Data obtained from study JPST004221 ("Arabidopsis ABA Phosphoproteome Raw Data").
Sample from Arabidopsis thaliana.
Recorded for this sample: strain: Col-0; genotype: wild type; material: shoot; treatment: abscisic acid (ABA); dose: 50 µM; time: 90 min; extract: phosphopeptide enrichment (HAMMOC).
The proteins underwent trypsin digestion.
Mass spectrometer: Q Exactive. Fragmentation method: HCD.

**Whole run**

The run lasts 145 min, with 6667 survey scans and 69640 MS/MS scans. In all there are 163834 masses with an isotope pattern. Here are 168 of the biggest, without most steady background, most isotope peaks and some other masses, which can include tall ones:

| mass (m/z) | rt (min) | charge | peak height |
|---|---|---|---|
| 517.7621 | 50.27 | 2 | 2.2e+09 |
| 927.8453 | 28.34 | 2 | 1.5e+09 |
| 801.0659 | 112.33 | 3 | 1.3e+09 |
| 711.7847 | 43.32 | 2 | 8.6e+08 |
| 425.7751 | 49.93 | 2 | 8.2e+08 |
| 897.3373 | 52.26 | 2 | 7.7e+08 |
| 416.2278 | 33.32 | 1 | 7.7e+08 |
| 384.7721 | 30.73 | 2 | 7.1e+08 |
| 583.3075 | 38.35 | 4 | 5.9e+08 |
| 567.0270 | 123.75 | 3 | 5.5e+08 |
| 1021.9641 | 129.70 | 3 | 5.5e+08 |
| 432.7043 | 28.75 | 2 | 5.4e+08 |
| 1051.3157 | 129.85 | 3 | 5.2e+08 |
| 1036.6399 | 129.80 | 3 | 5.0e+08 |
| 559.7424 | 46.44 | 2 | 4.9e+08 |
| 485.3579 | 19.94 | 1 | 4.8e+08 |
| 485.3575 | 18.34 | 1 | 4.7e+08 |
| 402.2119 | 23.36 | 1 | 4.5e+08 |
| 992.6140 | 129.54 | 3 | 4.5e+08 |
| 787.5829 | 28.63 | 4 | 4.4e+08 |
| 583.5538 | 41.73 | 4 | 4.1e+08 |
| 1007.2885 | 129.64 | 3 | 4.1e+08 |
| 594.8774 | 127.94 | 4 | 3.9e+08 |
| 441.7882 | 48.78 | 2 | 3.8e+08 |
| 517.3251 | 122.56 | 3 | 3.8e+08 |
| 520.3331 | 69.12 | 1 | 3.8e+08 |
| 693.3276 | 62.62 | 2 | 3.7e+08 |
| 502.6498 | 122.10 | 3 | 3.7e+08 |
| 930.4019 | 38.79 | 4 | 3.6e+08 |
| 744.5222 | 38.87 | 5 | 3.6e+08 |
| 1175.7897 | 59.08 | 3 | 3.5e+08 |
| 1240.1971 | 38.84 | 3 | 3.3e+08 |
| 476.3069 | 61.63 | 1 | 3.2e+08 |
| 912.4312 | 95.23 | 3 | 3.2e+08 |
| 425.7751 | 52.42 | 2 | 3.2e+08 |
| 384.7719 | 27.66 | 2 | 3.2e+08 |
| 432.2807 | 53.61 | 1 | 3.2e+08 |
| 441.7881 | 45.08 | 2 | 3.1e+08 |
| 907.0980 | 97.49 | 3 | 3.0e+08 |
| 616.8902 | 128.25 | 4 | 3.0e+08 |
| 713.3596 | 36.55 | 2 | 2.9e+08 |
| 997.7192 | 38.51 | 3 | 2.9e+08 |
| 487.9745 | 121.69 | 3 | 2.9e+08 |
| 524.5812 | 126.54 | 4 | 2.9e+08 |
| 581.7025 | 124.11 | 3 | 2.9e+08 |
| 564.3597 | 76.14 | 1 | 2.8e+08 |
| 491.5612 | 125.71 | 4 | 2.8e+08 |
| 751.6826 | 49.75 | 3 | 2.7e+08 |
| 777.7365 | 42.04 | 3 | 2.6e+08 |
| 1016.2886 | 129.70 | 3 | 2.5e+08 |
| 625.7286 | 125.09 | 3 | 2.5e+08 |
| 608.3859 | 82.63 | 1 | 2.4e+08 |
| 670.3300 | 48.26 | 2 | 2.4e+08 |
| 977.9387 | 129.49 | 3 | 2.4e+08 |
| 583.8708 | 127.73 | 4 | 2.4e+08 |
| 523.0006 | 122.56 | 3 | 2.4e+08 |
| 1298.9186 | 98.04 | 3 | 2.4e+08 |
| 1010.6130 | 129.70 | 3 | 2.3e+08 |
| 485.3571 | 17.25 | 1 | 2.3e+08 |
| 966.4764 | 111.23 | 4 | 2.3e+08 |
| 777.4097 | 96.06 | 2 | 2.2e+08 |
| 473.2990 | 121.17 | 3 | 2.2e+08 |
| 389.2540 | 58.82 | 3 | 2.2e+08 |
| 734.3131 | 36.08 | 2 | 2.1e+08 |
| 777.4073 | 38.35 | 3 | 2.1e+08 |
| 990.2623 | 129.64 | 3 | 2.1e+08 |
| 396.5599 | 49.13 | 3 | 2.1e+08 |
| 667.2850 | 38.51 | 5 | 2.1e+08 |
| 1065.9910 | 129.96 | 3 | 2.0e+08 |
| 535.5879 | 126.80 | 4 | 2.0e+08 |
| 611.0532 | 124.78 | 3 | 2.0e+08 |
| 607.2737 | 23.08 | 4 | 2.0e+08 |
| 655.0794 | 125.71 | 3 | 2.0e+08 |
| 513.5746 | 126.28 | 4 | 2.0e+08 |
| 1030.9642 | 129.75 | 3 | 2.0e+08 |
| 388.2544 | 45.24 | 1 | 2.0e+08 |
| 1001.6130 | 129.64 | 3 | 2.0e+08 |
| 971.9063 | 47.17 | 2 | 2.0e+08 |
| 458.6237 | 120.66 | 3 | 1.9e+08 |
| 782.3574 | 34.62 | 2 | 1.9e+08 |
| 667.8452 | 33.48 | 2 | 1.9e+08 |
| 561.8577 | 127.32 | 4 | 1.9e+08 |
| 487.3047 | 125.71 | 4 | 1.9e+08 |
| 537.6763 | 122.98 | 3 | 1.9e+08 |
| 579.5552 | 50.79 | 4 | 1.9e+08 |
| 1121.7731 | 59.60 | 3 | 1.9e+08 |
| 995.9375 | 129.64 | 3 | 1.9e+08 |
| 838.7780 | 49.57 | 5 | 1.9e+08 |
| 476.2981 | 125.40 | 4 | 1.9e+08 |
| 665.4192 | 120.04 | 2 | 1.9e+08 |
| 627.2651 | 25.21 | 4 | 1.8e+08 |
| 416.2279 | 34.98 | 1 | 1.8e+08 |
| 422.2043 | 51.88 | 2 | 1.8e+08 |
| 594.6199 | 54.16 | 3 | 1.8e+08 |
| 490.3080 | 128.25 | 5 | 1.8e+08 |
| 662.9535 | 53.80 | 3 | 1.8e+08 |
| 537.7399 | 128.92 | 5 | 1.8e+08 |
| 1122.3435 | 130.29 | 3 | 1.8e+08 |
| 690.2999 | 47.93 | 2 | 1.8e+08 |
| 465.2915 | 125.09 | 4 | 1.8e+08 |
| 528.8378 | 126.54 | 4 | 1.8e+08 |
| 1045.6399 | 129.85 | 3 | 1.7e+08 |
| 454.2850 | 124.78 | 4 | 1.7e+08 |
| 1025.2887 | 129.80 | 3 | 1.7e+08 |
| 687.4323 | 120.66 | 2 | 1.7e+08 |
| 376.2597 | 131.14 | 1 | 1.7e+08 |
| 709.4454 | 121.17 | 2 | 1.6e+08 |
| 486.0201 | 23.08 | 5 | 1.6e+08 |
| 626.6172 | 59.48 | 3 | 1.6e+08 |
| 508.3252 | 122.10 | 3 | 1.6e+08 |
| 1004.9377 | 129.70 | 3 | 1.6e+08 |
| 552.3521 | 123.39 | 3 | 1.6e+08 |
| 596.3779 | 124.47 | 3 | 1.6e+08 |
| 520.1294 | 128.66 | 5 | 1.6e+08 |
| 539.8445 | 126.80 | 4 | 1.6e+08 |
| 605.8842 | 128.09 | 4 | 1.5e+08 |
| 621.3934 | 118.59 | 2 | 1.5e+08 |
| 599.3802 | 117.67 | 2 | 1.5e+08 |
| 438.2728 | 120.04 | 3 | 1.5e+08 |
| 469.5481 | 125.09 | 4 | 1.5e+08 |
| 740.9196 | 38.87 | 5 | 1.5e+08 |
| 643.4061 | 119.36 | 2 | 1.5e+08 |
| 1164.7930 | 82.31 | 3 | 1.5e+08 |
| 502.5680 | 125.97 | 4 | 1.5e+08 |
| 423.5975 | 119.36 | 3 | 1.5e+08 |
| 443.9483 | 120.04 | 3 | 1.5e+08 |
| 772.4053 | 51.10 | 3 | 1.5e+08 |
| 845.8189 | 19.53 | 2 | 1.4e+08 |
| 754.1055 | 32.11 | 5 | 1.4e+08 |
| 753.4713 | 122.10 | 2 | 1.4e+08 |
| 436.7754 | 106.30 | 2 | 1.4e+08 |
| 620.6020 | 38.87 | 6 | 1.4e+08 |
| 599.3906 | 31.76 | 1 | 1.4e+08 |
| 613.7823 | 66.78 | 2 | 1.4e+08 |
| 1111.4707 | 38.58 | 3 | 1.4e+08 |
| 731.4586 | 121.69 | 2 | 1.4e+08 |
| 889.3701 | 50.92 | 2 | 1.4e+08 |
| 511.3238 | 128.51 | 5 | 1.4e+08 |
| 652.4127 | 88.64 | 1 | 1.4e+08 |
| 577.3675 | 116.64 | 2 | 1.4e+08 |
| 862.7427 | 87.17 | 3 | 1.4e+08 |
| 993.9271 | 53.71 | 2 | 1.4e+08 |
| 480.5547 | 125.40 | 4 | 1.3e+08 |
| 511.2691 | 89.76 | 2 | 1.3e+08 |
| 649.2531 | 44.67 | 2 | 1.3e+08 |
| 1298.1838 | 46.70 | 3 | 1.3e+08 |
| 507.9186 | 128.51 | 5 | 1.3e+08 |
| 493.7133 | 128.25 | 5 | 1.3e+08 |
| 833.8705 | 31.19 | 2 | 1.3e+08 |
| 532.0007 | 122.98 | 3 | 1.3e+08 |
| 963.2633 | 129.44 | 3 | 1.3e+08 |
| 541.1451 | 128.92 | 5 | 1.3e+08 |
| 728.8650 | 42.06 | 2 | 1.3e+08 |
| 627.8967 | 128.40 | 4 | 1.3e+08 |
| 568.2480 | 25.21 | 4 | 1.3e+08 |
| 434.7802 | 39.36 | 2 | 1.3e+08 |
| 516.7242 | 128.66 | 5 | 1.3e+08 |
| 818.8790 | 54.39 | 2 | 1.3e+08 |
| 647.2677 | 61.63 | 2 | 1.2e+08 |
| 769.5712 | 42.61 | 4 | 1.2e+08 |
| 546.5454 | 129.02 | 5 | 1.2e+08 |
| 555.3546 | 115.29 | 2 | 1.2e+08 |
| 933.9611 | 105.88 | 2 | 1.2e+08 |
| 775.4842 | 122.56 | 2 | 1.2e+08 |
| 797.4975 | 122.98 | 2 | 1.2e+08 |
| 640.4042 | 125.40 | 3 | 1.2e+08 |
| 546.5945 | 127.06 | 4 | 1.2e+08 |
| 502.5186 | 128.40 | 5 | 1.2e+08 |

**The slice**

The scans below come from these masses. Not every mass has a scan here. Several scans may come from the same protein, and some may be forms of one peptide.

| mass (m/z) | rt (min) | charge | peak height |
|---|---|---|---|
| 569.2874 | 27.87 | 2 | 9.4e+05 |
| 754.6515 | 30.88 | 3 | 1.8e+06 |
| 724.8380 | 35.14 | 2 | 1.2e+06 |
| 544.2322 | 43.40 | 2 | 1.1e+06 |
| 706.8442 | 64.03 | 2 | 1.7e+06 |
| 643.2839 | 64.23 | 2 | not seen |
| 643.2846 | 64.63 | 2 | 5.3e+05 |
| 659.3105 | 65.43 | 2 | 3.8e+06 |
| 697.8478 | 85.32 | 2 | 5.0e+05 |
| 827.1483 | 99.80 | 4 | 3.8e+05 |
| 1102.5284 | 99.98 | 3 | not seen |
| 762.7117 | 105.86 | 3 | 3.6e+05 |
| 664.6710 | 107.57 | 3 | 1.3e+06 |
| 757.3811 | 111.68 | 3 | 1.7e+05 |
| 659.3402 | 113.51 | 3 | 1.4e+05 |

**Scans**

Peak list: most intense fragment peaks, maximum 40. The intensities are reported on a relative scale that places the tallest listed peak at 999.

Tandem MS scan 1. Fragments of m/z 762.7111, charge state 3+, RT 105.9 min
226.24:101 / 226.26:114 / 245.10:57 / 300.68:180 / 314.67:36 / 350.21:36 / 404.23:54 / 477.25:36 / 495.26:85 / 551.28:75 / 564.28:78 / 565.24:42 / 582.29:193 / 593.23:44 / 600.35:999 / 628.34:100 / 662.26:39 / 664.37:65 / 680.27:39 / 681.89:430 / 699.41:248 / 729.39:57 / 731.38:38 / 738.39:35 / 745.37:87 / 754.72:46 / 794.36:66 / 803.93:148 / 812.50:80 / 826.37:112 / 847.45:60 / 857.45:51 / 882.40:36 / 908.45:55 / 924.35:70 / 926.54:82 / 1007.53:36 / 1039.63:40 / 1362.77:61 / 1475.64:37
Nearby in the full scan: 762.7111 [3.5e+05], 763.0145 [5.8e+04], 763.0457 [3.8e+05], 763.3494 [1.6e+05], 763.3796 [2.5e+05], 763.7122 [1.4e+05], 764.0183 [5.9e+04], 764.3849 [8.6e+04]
First choice: SAS[+79.9663]GPLSPM[+15.9949]PPELNIVPVATGR
Conf.: 50%
Other candidates: S[+79.9663]ASGPLSPM[+15.9949]PPELNIVPVATGR (confidence 40%)
The fragments leave the site open.
Peaks accounted for (best match): [(404.23, "y4"), (600.35, "y6 +PV"), (300.68, "y6^2"), (699.41, "y7 +V"), (350.21, "y7^2"), (812.50, "y8 +I"), (926.54, "y9 +N"), (1039.63, "y10 +L"), (1362.77, "y13 +PPE"), (681.89, "y13^2"), (803.93, "y15^2 +PM[+15.9949]"), (847.45, "y16^2 +S"), (593.23, "b6"), (680.27, "b7 +S"), (924.35, "b9 +PM[+15.9949]"), (495.26, "b6-98"), (582.29, "b7-98"), (662.26, "b7-18"), (826.37, "b9-98"), (565.24, "a6"), (245.10, "internal-PM[+15.9949]"), (551.28, "internal-PPELN"), (664.37, "internal-PPELNI")]

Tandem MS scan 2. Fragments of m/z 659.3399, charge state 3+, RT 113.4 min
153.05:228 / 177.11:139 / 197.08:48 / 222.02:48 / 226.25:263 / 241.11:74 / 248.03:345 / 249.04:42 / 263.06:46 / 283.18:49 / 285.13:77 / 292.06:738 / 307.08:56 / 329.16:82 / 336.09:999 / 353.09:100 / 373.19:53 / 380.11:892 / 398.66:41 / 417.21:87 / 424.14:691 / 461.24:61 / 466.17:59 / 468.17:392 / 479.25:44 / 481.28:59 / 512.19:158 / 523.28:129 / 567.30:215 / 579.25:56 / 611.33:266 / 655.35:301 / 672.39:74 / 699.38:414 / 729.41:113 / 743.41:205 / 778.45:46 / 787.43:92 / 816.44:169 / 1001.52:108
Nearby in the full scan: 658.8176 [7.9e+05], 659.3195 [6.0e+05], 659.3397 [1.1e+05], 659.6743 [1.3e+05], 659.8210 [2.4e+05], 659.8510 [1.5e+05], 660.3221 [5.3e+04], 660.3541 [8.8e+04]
First choice: S[+79.9663]GQLLPSLVNASGPLMGVR
Conf.: 90%
Peaks accounted for: [(672.39, "y6"), (729.41, "y7 +G"), (816.44, "y8 +S"), (1001.52, "y10 +NA"), (699.38, "y14^2"), (353.09, "b3 +S[+79.9663]GQ"), (466.17, "b4 +L"), (579.25, "b5 +L"), (655.35, "y6-17"), (481.28, "b5-98"), (778.45, "b8-98")]

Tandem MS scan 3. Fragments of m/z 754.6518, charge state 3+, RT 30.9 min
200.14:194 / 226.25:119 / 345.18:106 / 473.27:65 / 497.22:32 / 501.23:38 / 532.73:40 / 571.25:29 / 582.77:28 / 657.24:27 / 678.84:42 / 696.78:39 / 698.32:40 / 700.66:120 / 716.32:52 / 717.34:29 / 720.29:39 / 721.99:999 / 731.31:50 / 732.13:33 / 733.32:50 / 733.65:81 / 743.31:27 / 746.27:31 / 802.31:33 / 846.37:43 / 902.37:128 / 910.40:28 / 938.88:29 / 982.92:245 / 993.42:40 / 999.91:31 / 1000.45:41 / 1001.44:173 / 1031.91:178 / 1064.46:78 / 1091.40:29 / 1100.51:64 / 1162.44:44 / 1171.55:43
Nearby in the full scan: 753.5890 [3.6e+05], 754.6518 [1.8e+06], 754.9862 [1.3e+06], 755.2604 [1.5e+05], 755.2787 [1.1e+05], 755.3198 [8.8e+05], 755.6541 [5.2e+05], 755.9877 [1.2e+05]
First choice: AKGEEEEEVVAM[+15.9949]EEDKS[+79.9663]EK
Conf.: 99%
Peaks accounted for: [(571.25, "y4"), (1091.40, "y8"), (1162.44, "y9 +A"), (938.88, "y15^2"), (1031.91, "y17^2 +GE"), (200.14, "b2 +AK"), (902.37, "b8"), (1001.44, "b9 +V"), (501.23, "b9^2"), (1100.51, "b10 +V"), (1171.55, "b11 +A"), (910.40, "b16^2"), (345.18, "y3-98"), (473.27, "y4-98"), (717.34, "y6-98"), (993.42, "y8-98"), (497.22, "y8-98^2"), (1064.46, "y9-98"), (532.73, "y9-98^2"), (982.92, "y17-98^2"), (999.91, "y17-64^2"), (721.99, "precursor-98^3"), (733.32, "precursor-64^3"), (733.65, "precursor-64^3 isotope")]

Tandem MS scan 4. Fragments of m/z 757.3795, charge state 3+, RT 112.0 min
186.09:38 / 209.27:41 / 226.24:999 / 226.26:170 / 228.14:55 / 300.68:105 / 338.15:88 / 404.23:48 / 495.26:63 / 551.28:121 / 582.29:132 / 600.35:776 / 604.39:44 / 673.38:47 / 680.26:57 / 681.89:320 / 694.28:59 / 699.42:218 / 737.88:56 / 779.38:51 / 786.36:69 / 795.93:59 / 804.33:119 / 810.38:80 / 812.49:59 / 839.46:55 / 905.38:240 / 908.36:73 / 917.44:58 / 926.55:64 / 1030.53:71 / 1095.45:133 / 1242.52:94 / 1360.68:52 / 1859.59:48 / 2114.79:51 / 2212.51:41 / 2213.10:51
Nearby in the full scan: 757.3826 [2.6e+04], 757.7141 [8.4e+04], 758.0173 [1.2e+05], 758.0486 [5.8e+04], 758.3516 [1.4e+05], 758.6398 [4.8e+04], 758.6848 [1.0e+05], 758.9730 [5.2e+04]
First choice: S[+79.9663]ASGPLSPMPPELNIVPVATGR
Conf.: 50%
Other candidates: SAS[+79.9663]GPLSPMPPELNIVPVATGR (confidence 35%); SASGPLS[+79.9663]PMPPELNIVPVATGR (confidence 5%)
The fragments leave the site open.
Peaks accounted for (best match): [(404.23, "y4"), (600.35, "y6 +PV"), (300.68, "y6^2"), (699.42, "y7 +V"), (812.49, "y8 +I"), (926.55, "y9 +N"), (681.89, "y13^2"), (795.93, "y15^2 +PM"), (839.46, "y16^2 +S"), (680.26, "b7"), (908.36, "b9 +PM"), (673.38, "y13-17^2"), (495.26, "b6-98"), (582.29, "b7-98"), (810.38, "b9-98"), (1360.68, "b14-98"), (228.14, "internal-LN"), (551.28, "internal-PPELN")]

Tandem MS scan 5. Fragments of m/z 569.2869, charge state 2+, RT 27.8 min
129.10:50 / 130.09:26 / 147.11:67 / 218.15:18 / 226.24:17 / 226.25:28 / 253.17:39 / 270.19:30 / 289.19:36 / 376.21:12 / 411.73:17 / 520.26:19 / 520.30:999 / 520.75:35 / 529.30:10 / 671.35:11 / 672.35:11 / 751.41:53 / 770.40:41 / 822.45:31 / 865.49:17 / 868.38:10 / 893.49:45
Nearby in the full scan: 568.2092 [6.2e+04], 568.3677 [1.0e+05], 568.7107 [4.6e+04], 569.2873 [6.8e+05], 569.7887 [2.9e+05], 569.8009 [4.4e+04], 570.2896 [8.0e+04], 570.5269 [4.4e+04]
First choice: LRPTVS[+79.9663]DAAK
Conf.: 60%
Other candidates: LRPT[+79.9663]VSDAAK (confidence 30%)
The fragments leave the site open.
Peaks accounted for (best match): [(147.11, "y1 +K"), (218.15, "y2 +A"), (289.19, "y3 +A"), (868.38, "y8"), (270.19, "b2 +LR"), (129.10, "y1-18"), (130.09, "y1-17"), (770.40, "y8-98"), (253.17, "b2-17"), (751.41, "b7-98"), (376.21, "b7-98^2"), (822.45, "b8-98"), (411.73, "b8-98^2"), (893.49, "b9-98"), (520.30, "precursor-98^2")]

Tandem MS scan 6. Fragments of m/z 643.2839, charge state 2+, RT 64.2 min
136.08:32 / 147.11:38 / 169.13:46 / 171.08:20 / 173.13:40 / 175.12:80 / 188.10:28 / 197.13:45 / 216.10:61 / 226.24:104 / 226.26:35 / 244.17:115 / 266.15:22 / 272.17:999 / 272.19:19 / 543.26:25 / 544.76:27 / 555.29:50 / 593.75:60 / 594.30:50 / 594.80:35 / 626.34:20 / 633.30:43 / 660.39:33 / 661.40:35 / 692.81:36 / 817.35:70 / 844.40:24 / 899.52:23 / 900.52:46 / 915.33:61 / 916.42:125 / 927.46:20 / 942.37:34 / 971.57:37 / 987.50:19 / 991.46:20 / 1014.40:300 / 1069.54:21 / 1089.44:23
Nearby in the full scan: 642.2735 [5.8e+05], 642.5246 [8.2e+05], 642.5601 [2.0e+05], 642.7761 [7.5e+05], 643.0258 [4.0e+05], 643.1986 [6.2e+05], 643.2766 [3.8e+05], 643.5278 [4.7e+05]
First choice: VPFGYS[+79.9663]PADPR
Conf.: 99%
Peaks accounted for: [(175.12, "y1 +R"), (272.17, "y2 +P"), (555.29, "y5 +PAD"), (942.37, "y8 +GYS[+79.9663]"), (1089.44, "y9 +F"), (593.75, "y10^2 +P"), (197.13, "b2 +VP"), (1014.40, "b9"), (844.40, "y8-98"), (991.46, "y9-98"), (544.76, "y10-98^2"), (633.30, "b6-98"), (916.42, "b9-98"), (169.13, "a2"), (136.08, "imm Y")]

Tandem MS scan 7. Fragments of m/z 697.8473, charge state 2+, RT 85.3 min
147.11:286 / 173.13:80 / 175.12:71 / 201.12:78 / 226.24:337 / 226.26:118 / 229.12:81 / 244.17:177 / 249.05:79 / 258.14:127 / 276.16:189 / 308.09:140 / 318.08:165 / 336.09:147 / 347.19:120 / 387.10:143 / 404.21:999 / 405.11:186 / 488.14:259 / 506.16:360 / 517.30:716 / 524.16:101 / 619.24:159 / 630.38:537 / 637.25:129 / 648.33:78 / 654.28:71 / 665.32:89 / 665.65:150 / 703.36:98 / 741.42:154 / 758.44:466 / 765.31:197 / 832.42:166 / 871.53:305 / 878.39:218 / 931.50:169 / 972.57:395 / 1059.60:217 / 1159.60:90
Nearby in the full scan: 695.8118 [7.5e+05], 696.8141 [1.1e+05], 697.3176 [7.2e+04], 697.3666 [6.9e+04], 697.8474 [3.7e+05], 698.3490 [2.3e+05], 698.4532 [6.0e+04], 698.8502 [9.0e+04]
First choice: C[+47.9847]PSSTLQILGAEK
Conf.: 85%
Other candidates: another sequence or form (confidence 15%)
Peaks accounted for: [(147.11, "y1 +K"), (276.16, "y2 +E"), (347.19, "y3 +A"), (404.21, "y4 +G"), (517.30, "y5 +L"), (630.38, "y6 +I"), (758.44, "y7 +Q"), (871.53, "y8 +L"), (972.57, "y9 +T"), (1059.60, "y10 +S"), (249.05, "b2 +C[+47.9847]P"), (336.09, "b3 +S"), (524.16, "b5 +ST"), (637.25, "b6 +L"), (765.31, "b7 +Q"), (878.39, "b8 +I"), (258.14, "y2-18"), (741.42, "y7-17"), (318.08, "b3-18"), (405.11, "b4-18"), (506.16, "b5-18"), (619.24, "b6-18"), (308.09, "a3")]

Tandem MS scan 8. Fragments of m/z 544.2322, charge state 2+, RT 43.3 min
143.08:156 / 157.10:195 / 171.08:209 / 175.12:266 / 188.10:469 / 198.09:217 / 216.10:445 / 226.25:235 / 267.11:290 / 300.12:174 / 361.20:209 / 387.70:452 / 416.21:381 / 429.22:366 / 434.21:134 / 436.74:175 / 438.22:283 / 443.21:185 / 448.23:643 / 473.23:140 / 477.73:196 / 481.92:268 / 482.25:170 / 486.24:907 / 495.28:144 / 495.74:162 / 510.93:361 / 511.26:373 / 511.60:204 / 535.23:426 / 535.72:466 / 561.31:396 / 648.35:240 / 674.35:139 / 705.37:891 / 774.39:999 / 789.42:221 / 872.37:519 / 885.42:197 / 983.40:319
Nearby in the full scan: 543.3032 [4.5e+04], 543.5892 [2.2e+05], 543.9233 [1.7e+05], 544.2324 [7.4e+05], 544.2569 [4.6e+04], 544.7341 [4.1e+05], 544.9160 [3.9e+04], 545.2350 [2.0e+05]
First choice: NTS[+79.9663]GSLSWR
Conf.: 99%
Peaks accounted for: [(175.12, "y1 +R"), (361.20, "y2 +W"), (448.23, "y3 +S"), (561.31, "y4 +L"), (648.35, "y5 +S"), (705.37, "y6 +G"), (872.37, "y7 +S[+79.9663]"), (216.10, "b2 +NT"), (774.39, "y7-98"), (387.70, "y7-98^2"), (438.22, "y8-98^2"), (198.09, "b2-18"), (188.10, "a2"), (535.23, "precursor-18^2"), (535.72, "precursor-17^2")]

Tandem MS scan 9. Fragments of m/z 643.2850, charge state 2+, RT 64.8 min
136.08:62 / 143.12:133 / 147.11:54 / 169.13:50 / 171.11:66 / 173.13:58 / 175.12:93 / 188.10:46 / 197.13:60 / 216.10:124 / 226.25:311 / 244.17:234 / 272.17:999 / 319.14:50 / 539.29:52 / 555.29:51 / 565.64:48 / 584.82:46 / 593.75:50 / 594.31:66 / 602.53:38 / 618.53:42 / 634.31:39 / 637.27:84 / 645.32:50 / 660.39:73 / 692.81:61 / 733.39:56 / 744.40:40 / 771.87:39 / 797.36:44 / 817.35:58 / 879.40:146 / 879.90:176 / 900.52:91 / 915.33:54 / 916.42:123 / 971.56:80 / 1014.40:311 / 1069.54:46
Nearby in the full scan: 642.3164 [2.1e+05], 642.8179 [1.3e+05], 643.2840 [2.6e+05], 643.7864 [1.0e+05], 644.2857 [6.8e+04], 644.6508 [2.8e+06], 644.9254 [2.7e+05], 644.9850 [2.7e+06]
Same precursor as scan 6. Shared peaks include that scan's b2, b9, y1, y2, y5 and y10^2.
First choice: VPFGYS[+79.9663]PADPR
Conf.: 95%
Peaks accounted for: [(175.12, "y1 +R"), (272.17, "y2 +P"), (555.29, "y5 +PAD"), (593.75, "y10^2"), (197.13, "b2 +VP"), (1014.40, "b9"), (916.42, "b9-98"), (169.13, "a2"), (136.08, "imm Y")]

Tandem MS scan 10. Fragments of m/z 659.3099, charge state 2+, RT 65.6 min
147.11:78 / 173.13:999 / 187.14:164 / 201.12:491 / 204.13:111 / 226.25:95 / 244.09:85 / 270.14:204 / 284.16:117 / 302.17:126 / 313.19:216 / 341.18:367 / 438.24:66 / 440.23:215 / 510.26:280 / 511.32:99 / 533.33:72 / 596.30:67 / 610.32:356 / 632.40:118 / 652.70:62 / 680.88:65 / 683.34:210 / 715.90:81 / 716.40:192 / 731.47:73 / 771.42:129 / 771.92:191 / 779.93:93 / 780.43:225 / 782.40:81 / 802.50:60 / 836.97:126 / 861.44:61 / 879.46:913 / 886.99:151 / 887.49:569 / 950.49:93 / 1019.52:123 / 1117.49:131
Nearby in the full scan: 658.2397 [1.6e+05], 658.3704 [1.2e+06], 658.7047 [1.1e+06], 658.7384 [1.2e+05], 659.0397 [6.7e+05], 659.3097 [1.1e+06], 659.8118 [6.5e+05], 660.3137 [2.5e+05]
First choice: SLS[+79.9663]APVSGTSFGK
Conf.: 99%
Peaks accounted for: [(147.11, "y1 +K"), (204.13, "y2 +G"), (438.24, "y4 +SF"), (596.30, "y6 +GT"), (683.34, "y7 +S"), (782.40, "y8 +V"), (879.46, "y9 +P"), (440.23, "y9^2"), (950.49, "y10 +A"), (1117.49, "y11 +S[+79.9663]"), (201.12, "b2 +SL"), (861.44, "y9-18"), (1019.52, "y11-98"), (510.26, "y11-98^2"), (270.14, "b3-98"), (341.18, "b4-98"), (173.13, "a2"), (610.32, "precursor-98^2"), (284.16, "internal-PVS")]
Probably co-isolated: TVTIQAADKDQAVVLATTK (3+, m/z 658.37): b3 302.17, y5 533.33, y6 632.40, y7 731.47, y8 802.50

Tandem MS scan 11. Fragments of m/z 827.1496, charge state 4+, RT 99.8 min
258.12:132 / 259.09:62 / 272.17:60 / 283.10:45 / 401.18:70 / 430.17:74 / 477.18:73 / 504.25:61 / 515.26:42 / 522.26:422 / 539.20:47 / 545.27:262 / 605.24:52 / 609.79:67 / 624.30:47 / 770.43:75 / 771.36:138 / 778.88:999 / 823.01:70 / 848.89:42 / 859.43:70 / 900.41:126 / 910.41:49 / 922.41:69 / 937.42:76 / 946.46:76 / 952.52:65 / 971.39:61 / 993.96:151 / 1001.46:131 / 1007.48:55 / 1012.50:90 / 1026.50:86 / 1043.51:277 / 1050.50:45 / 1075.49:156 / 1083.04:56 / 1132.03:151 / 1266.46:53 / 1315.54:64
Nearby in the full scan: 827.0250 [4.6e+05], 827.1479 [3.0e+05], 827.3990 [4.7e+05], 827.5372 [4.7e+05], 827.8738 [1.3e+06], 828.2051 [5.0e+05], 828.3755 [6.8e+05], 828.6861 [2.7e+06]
First choice: LVTSKS[+79.9663]ELDLDHPNIEDYLPSGSSINEPR
Conf.: 40%
Other candidates: LVTS[+79.9663]KSELDLDHPNIEDYLPSGSSINEPR (confidence 35%); LVT[+79.9663]SKSELDLDHPNIEDYLPSGSSINEPR (confidence 15%)
The fragments leave the site open.
Peaks accounted for (best match): [(272.17, "y2 +PR"), (515.26, "y4 +NE"), (859.43, "y8"), (946.46, "y9 +S"), (1043.51, "y10 +P"), (522.26, "y10^2"), (993.96, "b17^2"), (1075.49, "b18^2 +Y"), (1132.03, "b19^2 +L"), (1083.04, "b19-98^2")]
Probably co-isolated: AWYQTM[+15.9949]ISDSDYTEFDNFTK (3+, m/z 826.69): b2 258.12, y5 624.30, y6 771.36, y7 900.41, y8 1001.46

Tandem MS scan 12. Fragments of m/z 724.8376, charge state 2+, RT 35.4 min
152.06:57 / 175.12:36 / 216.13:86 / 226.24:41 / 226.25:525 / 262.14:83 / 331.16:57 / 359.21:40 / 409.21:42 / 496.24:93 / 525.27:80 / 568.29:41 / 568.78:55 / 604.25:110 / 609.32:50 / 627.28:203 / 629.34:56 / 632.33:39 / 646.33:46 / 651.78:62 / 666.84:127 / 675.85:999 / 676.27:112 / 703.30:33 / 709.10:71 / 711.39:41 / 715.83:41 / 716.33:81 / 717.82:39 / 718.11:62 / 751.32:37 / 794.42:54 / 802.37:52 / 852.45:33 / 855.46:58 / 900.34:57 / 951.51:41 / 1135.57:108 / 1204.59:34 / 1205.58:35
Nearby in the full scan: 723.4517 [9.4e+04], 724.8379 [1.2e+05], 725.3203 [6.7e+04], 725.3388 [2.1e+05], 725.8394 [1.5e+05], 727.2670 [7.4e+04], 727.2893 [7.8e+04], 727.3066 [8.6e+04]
First choice: SKDS[+79.9663]VDKISFDK
Conf.: 99%
Peaks accounted for: [(262.14, "y2 +DK"), (409.21, "y3 +F"), (496.24, "y4 +S"), (609.32, "y5 +I"), (852.45, "y7 +DK"), (951.51, "y8 +V"), (216.13, "b2 +SK"), (331.16, "b3 +D"), (651.78, "b11^2"), (1135.57, "y10-98"), (568.29, "y10-98^2"), (632.33, "y11-98^2"), (855.46, "b8-98"), (1204.59, "b11-98"), (675.85, "precursor-98^2"), (715.83, "precursor-18^2"), (716.33, "precursor-17^2"), (1205.58, "b11-98 isotope")]

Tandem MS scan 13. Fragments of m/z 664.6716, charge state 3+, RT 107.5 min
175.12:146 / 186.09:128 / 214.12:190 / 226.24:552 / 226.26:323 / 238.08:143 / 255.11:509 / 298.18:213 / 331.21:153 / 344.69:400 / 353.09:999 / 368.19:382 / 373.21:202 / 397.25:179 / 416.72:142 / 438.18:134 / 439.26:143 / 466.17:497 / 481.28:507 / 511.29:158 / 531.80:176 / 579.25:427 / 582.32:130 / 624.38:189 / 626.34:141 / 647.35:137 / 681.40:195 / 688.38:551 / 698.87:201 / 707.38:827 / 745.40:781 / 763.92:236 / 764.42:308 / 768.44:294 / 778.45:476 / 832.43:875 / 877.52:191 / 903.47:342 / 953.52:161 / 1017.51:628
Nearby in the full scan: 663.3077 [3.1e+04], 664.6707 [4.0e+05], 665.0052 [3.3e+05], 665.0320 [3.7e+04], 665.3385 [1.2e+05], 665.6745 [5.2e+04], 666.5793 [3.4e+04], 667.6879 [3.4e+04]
Compared with scan 2, the neutral mass is about 16.00 Da heavier. The peaks in common include scan 2's b3, b4 and b5. Moved by the same mass, divided by the ion's charge: scan 2's y6 to 688.38, y7 to 745.40, y8 to 832.43, y10 to 1017.51, y14^2 to 707.38.
First choice: S[+79.9663]GQLLPSLVNASGPLM[+15.9949]GVR
Conf.: 99%
Peaks accounted for: [(175.12, "y1 +R"), (331.21, "y3 +GV"), (688.38, "y6 +PLM[+15.9949]"), (344.69, "y6^2"), (745.40, "y7 +G"), (373.21, "y7^2"), (832.43, "y8 +S"), (416.72, "y8^2"), (903.47, "y9 +A"), (1017.51, "y10 +N"), (707.38, "y14^2"), (763.92, "y15^2 +L"), (353.09, "b3 +S[+79.9663]GQ"), (466.17, "b4 +L"), (579.25, "b5 +L"), (624.38, "y6-64"), (681.40, "y7-64"), (768.44, "y8-64"), (953.52, "y10-64"), (698.87, "y14-17^2"), (255.11, "b3-98"), (368.19, "b4-98"), (481.28, "b5-98"), (778.45, "b8-98"), (877.52, "b9-98"), (438.18, "a4"), (186.09, "internal-GQ"), (214.12, "internal-VN"), (298.18, "internal-LPS"), (397.25, "internal-PSLV"), (511.29, "internal-PSLVN"), (582.32, "internal-PSLVNA"), (764.42, "y15^2 isotope")]

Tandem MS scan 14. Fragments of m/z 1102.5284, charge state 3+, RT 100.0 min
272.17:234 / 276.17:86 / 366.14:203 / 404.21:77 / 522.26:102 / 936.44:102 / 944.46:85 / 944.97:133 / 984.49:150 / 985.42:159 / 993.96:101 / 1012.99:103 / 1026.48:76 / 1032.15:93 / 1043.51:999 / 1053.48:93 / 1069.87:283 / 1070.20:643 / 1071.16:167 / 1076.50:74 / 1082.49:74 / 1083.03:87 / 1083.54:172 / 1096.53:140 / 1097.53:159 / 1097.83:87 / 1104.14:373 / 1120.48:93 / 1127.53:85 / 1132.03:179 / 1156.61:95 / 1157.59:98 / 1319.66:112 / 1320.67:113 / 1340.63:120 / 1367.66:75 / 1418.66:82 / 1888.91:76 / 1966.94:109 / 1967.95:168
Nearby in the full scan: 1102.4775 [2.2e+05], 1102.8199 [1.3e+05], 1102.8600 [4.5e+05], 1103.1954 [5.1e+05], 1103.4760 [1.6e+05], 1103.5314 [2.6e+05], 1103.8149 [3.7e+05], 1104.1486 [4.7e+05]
First choice: LVTS[+79.9663]KSELDLDHPNIEDYLPSGSSINEPR
Conf.: 40%
Other candidates: LVTSKS[+79.9663]ELDLDHPNIEDYLPSGSSINEPR (confidence 35%); LVT[+79.9663]SKSELDLDHPNIEDYLPSGSSINEPR (confidence 15%)
The fragments leave the site open.
Peaks accounted for (best match): [(272.17, "y2 +PR"), (1043.51, "y10"), (522.26, "y10^2"), (1156.61, "y11 +L"), (1319.66, "y12 +Y"), (944.46, "y17^2"), (1012.99, "y18^2 +H"), (1053.48, "b9"), (1418.66, "b12 +LDH"), (936.44, "b16^2"), (993.96, "b17^2 +D"), (1132.03, "b19^2 +YL"), (1026.48, "y10-17"), (1340.63, "y24-17^2"), (1320.67, "b12-98"), (1888.91, "b17-98"), (944.97, "b17-98^2"), (1083.03, "b19-98^2"), (1069.87, "precursor-98^3"), (1096.53, "precursor-18^3"), (1070.20, "precursor-98^3 isotope"), (1083.54, "b19-98^2 isotope")]

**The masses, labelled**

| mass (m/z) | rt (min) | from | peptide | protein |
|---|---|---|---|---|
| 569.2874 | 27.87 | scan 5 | LRPTVS[+79.9663]DAAK (site uncertain) | TRM26 |
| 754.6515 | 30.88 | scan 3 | AKGEEEEEVVAM[+15.9949]EEDKS[+79.9663]EK | Nucleolar protein 56 (A0A178WNA8) |
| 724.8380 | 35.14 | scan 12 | SKDS[+79.9663]VDKISFDK | Uncharacterized protein F14F8_60 (Q9LFV8) |
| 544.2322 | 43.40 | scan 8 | NTS[+79.9663]GSLSWR | Uncharacterized protein F14F8_60 (Q9LFV8) |
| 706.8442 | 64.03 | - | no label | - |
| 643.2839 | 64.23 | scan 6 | VPFGYS[+79.9663]PADPR | Uncharacterized protein F14F8_60 (Q9LFV8) |
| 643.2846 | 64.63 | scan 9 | VPFGYS[+79.9663]PADPR | Uncharacterized protein F14F8_60 (Q9LFV8) |
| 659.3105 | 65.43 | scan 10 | SLS[+79.9663]APVSGTSFGK | TRM26 |
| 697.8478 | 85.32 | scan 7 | C[+47.9847]PSSTLQILGAEK | Nucleolar protein 56 (A0A178WNA8) |
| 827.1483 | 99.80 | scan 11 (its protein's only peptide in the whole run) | LVTSKS[+79.9663]ELDLDHPNIEDYLPSGSSINEPR (site uncertain) | GPAT9 (rests on one peptide) |
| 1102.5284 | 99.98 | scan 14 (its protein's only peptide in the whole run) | LVTS[+79.9663]KSELDLDHPNIEDYLPSGSSINEPR (site uncertain) | GPAT9 (rests on one peptide) |
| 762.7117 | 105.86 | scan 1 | SAS[+79.9663]GPLSPM[+15.9949]PPELNIVPVATGR (site uncertain) | Uncharacterized protein F14F8_60 (Q9LFV8) |
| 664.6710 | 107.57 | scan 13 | S[+79.9663]GQLLPSLVNASGPLM[+15.9949]GVR | Uncharacterized protein F14F8_60 (Q9LFV8) |
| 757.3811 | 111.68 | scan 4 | S[+79.9663]ASGPLSPMPPELNIVPVATGR (site uncertain) | Uncharacterized protein F14F8_60 (Q9LFV8) |
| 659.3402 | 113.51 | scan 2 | S[+79.9663]GQLLPSLVNASGPLMGVR | Uncharacterized protein F14F8_60 (Q9LFV8) |

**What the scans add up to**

- Scans 1, 2, 4, 6, 8, 9, 12 and 13: 5 peptides of Uncharacterized protein F14F8_60 (F14F8_60, Q9LFV8). These scans cover residues 1017-1028, 1080-1090, 1450-1458 and 1466-1506 of its 2163 residues.
- Scans 3 and 7: 2 peptides of Nucleolar protein 56 (At1g56110, A0A178WNA8). These scans cover residues 324-336 and 453-471 of its 522 residues.
- Scans 5 and 10: 2 peptides of RB1-inducible coiled-coil protein (TRM26, F4INJ6). These scans cover residues 361-370 and 394-406 of its 779 residues.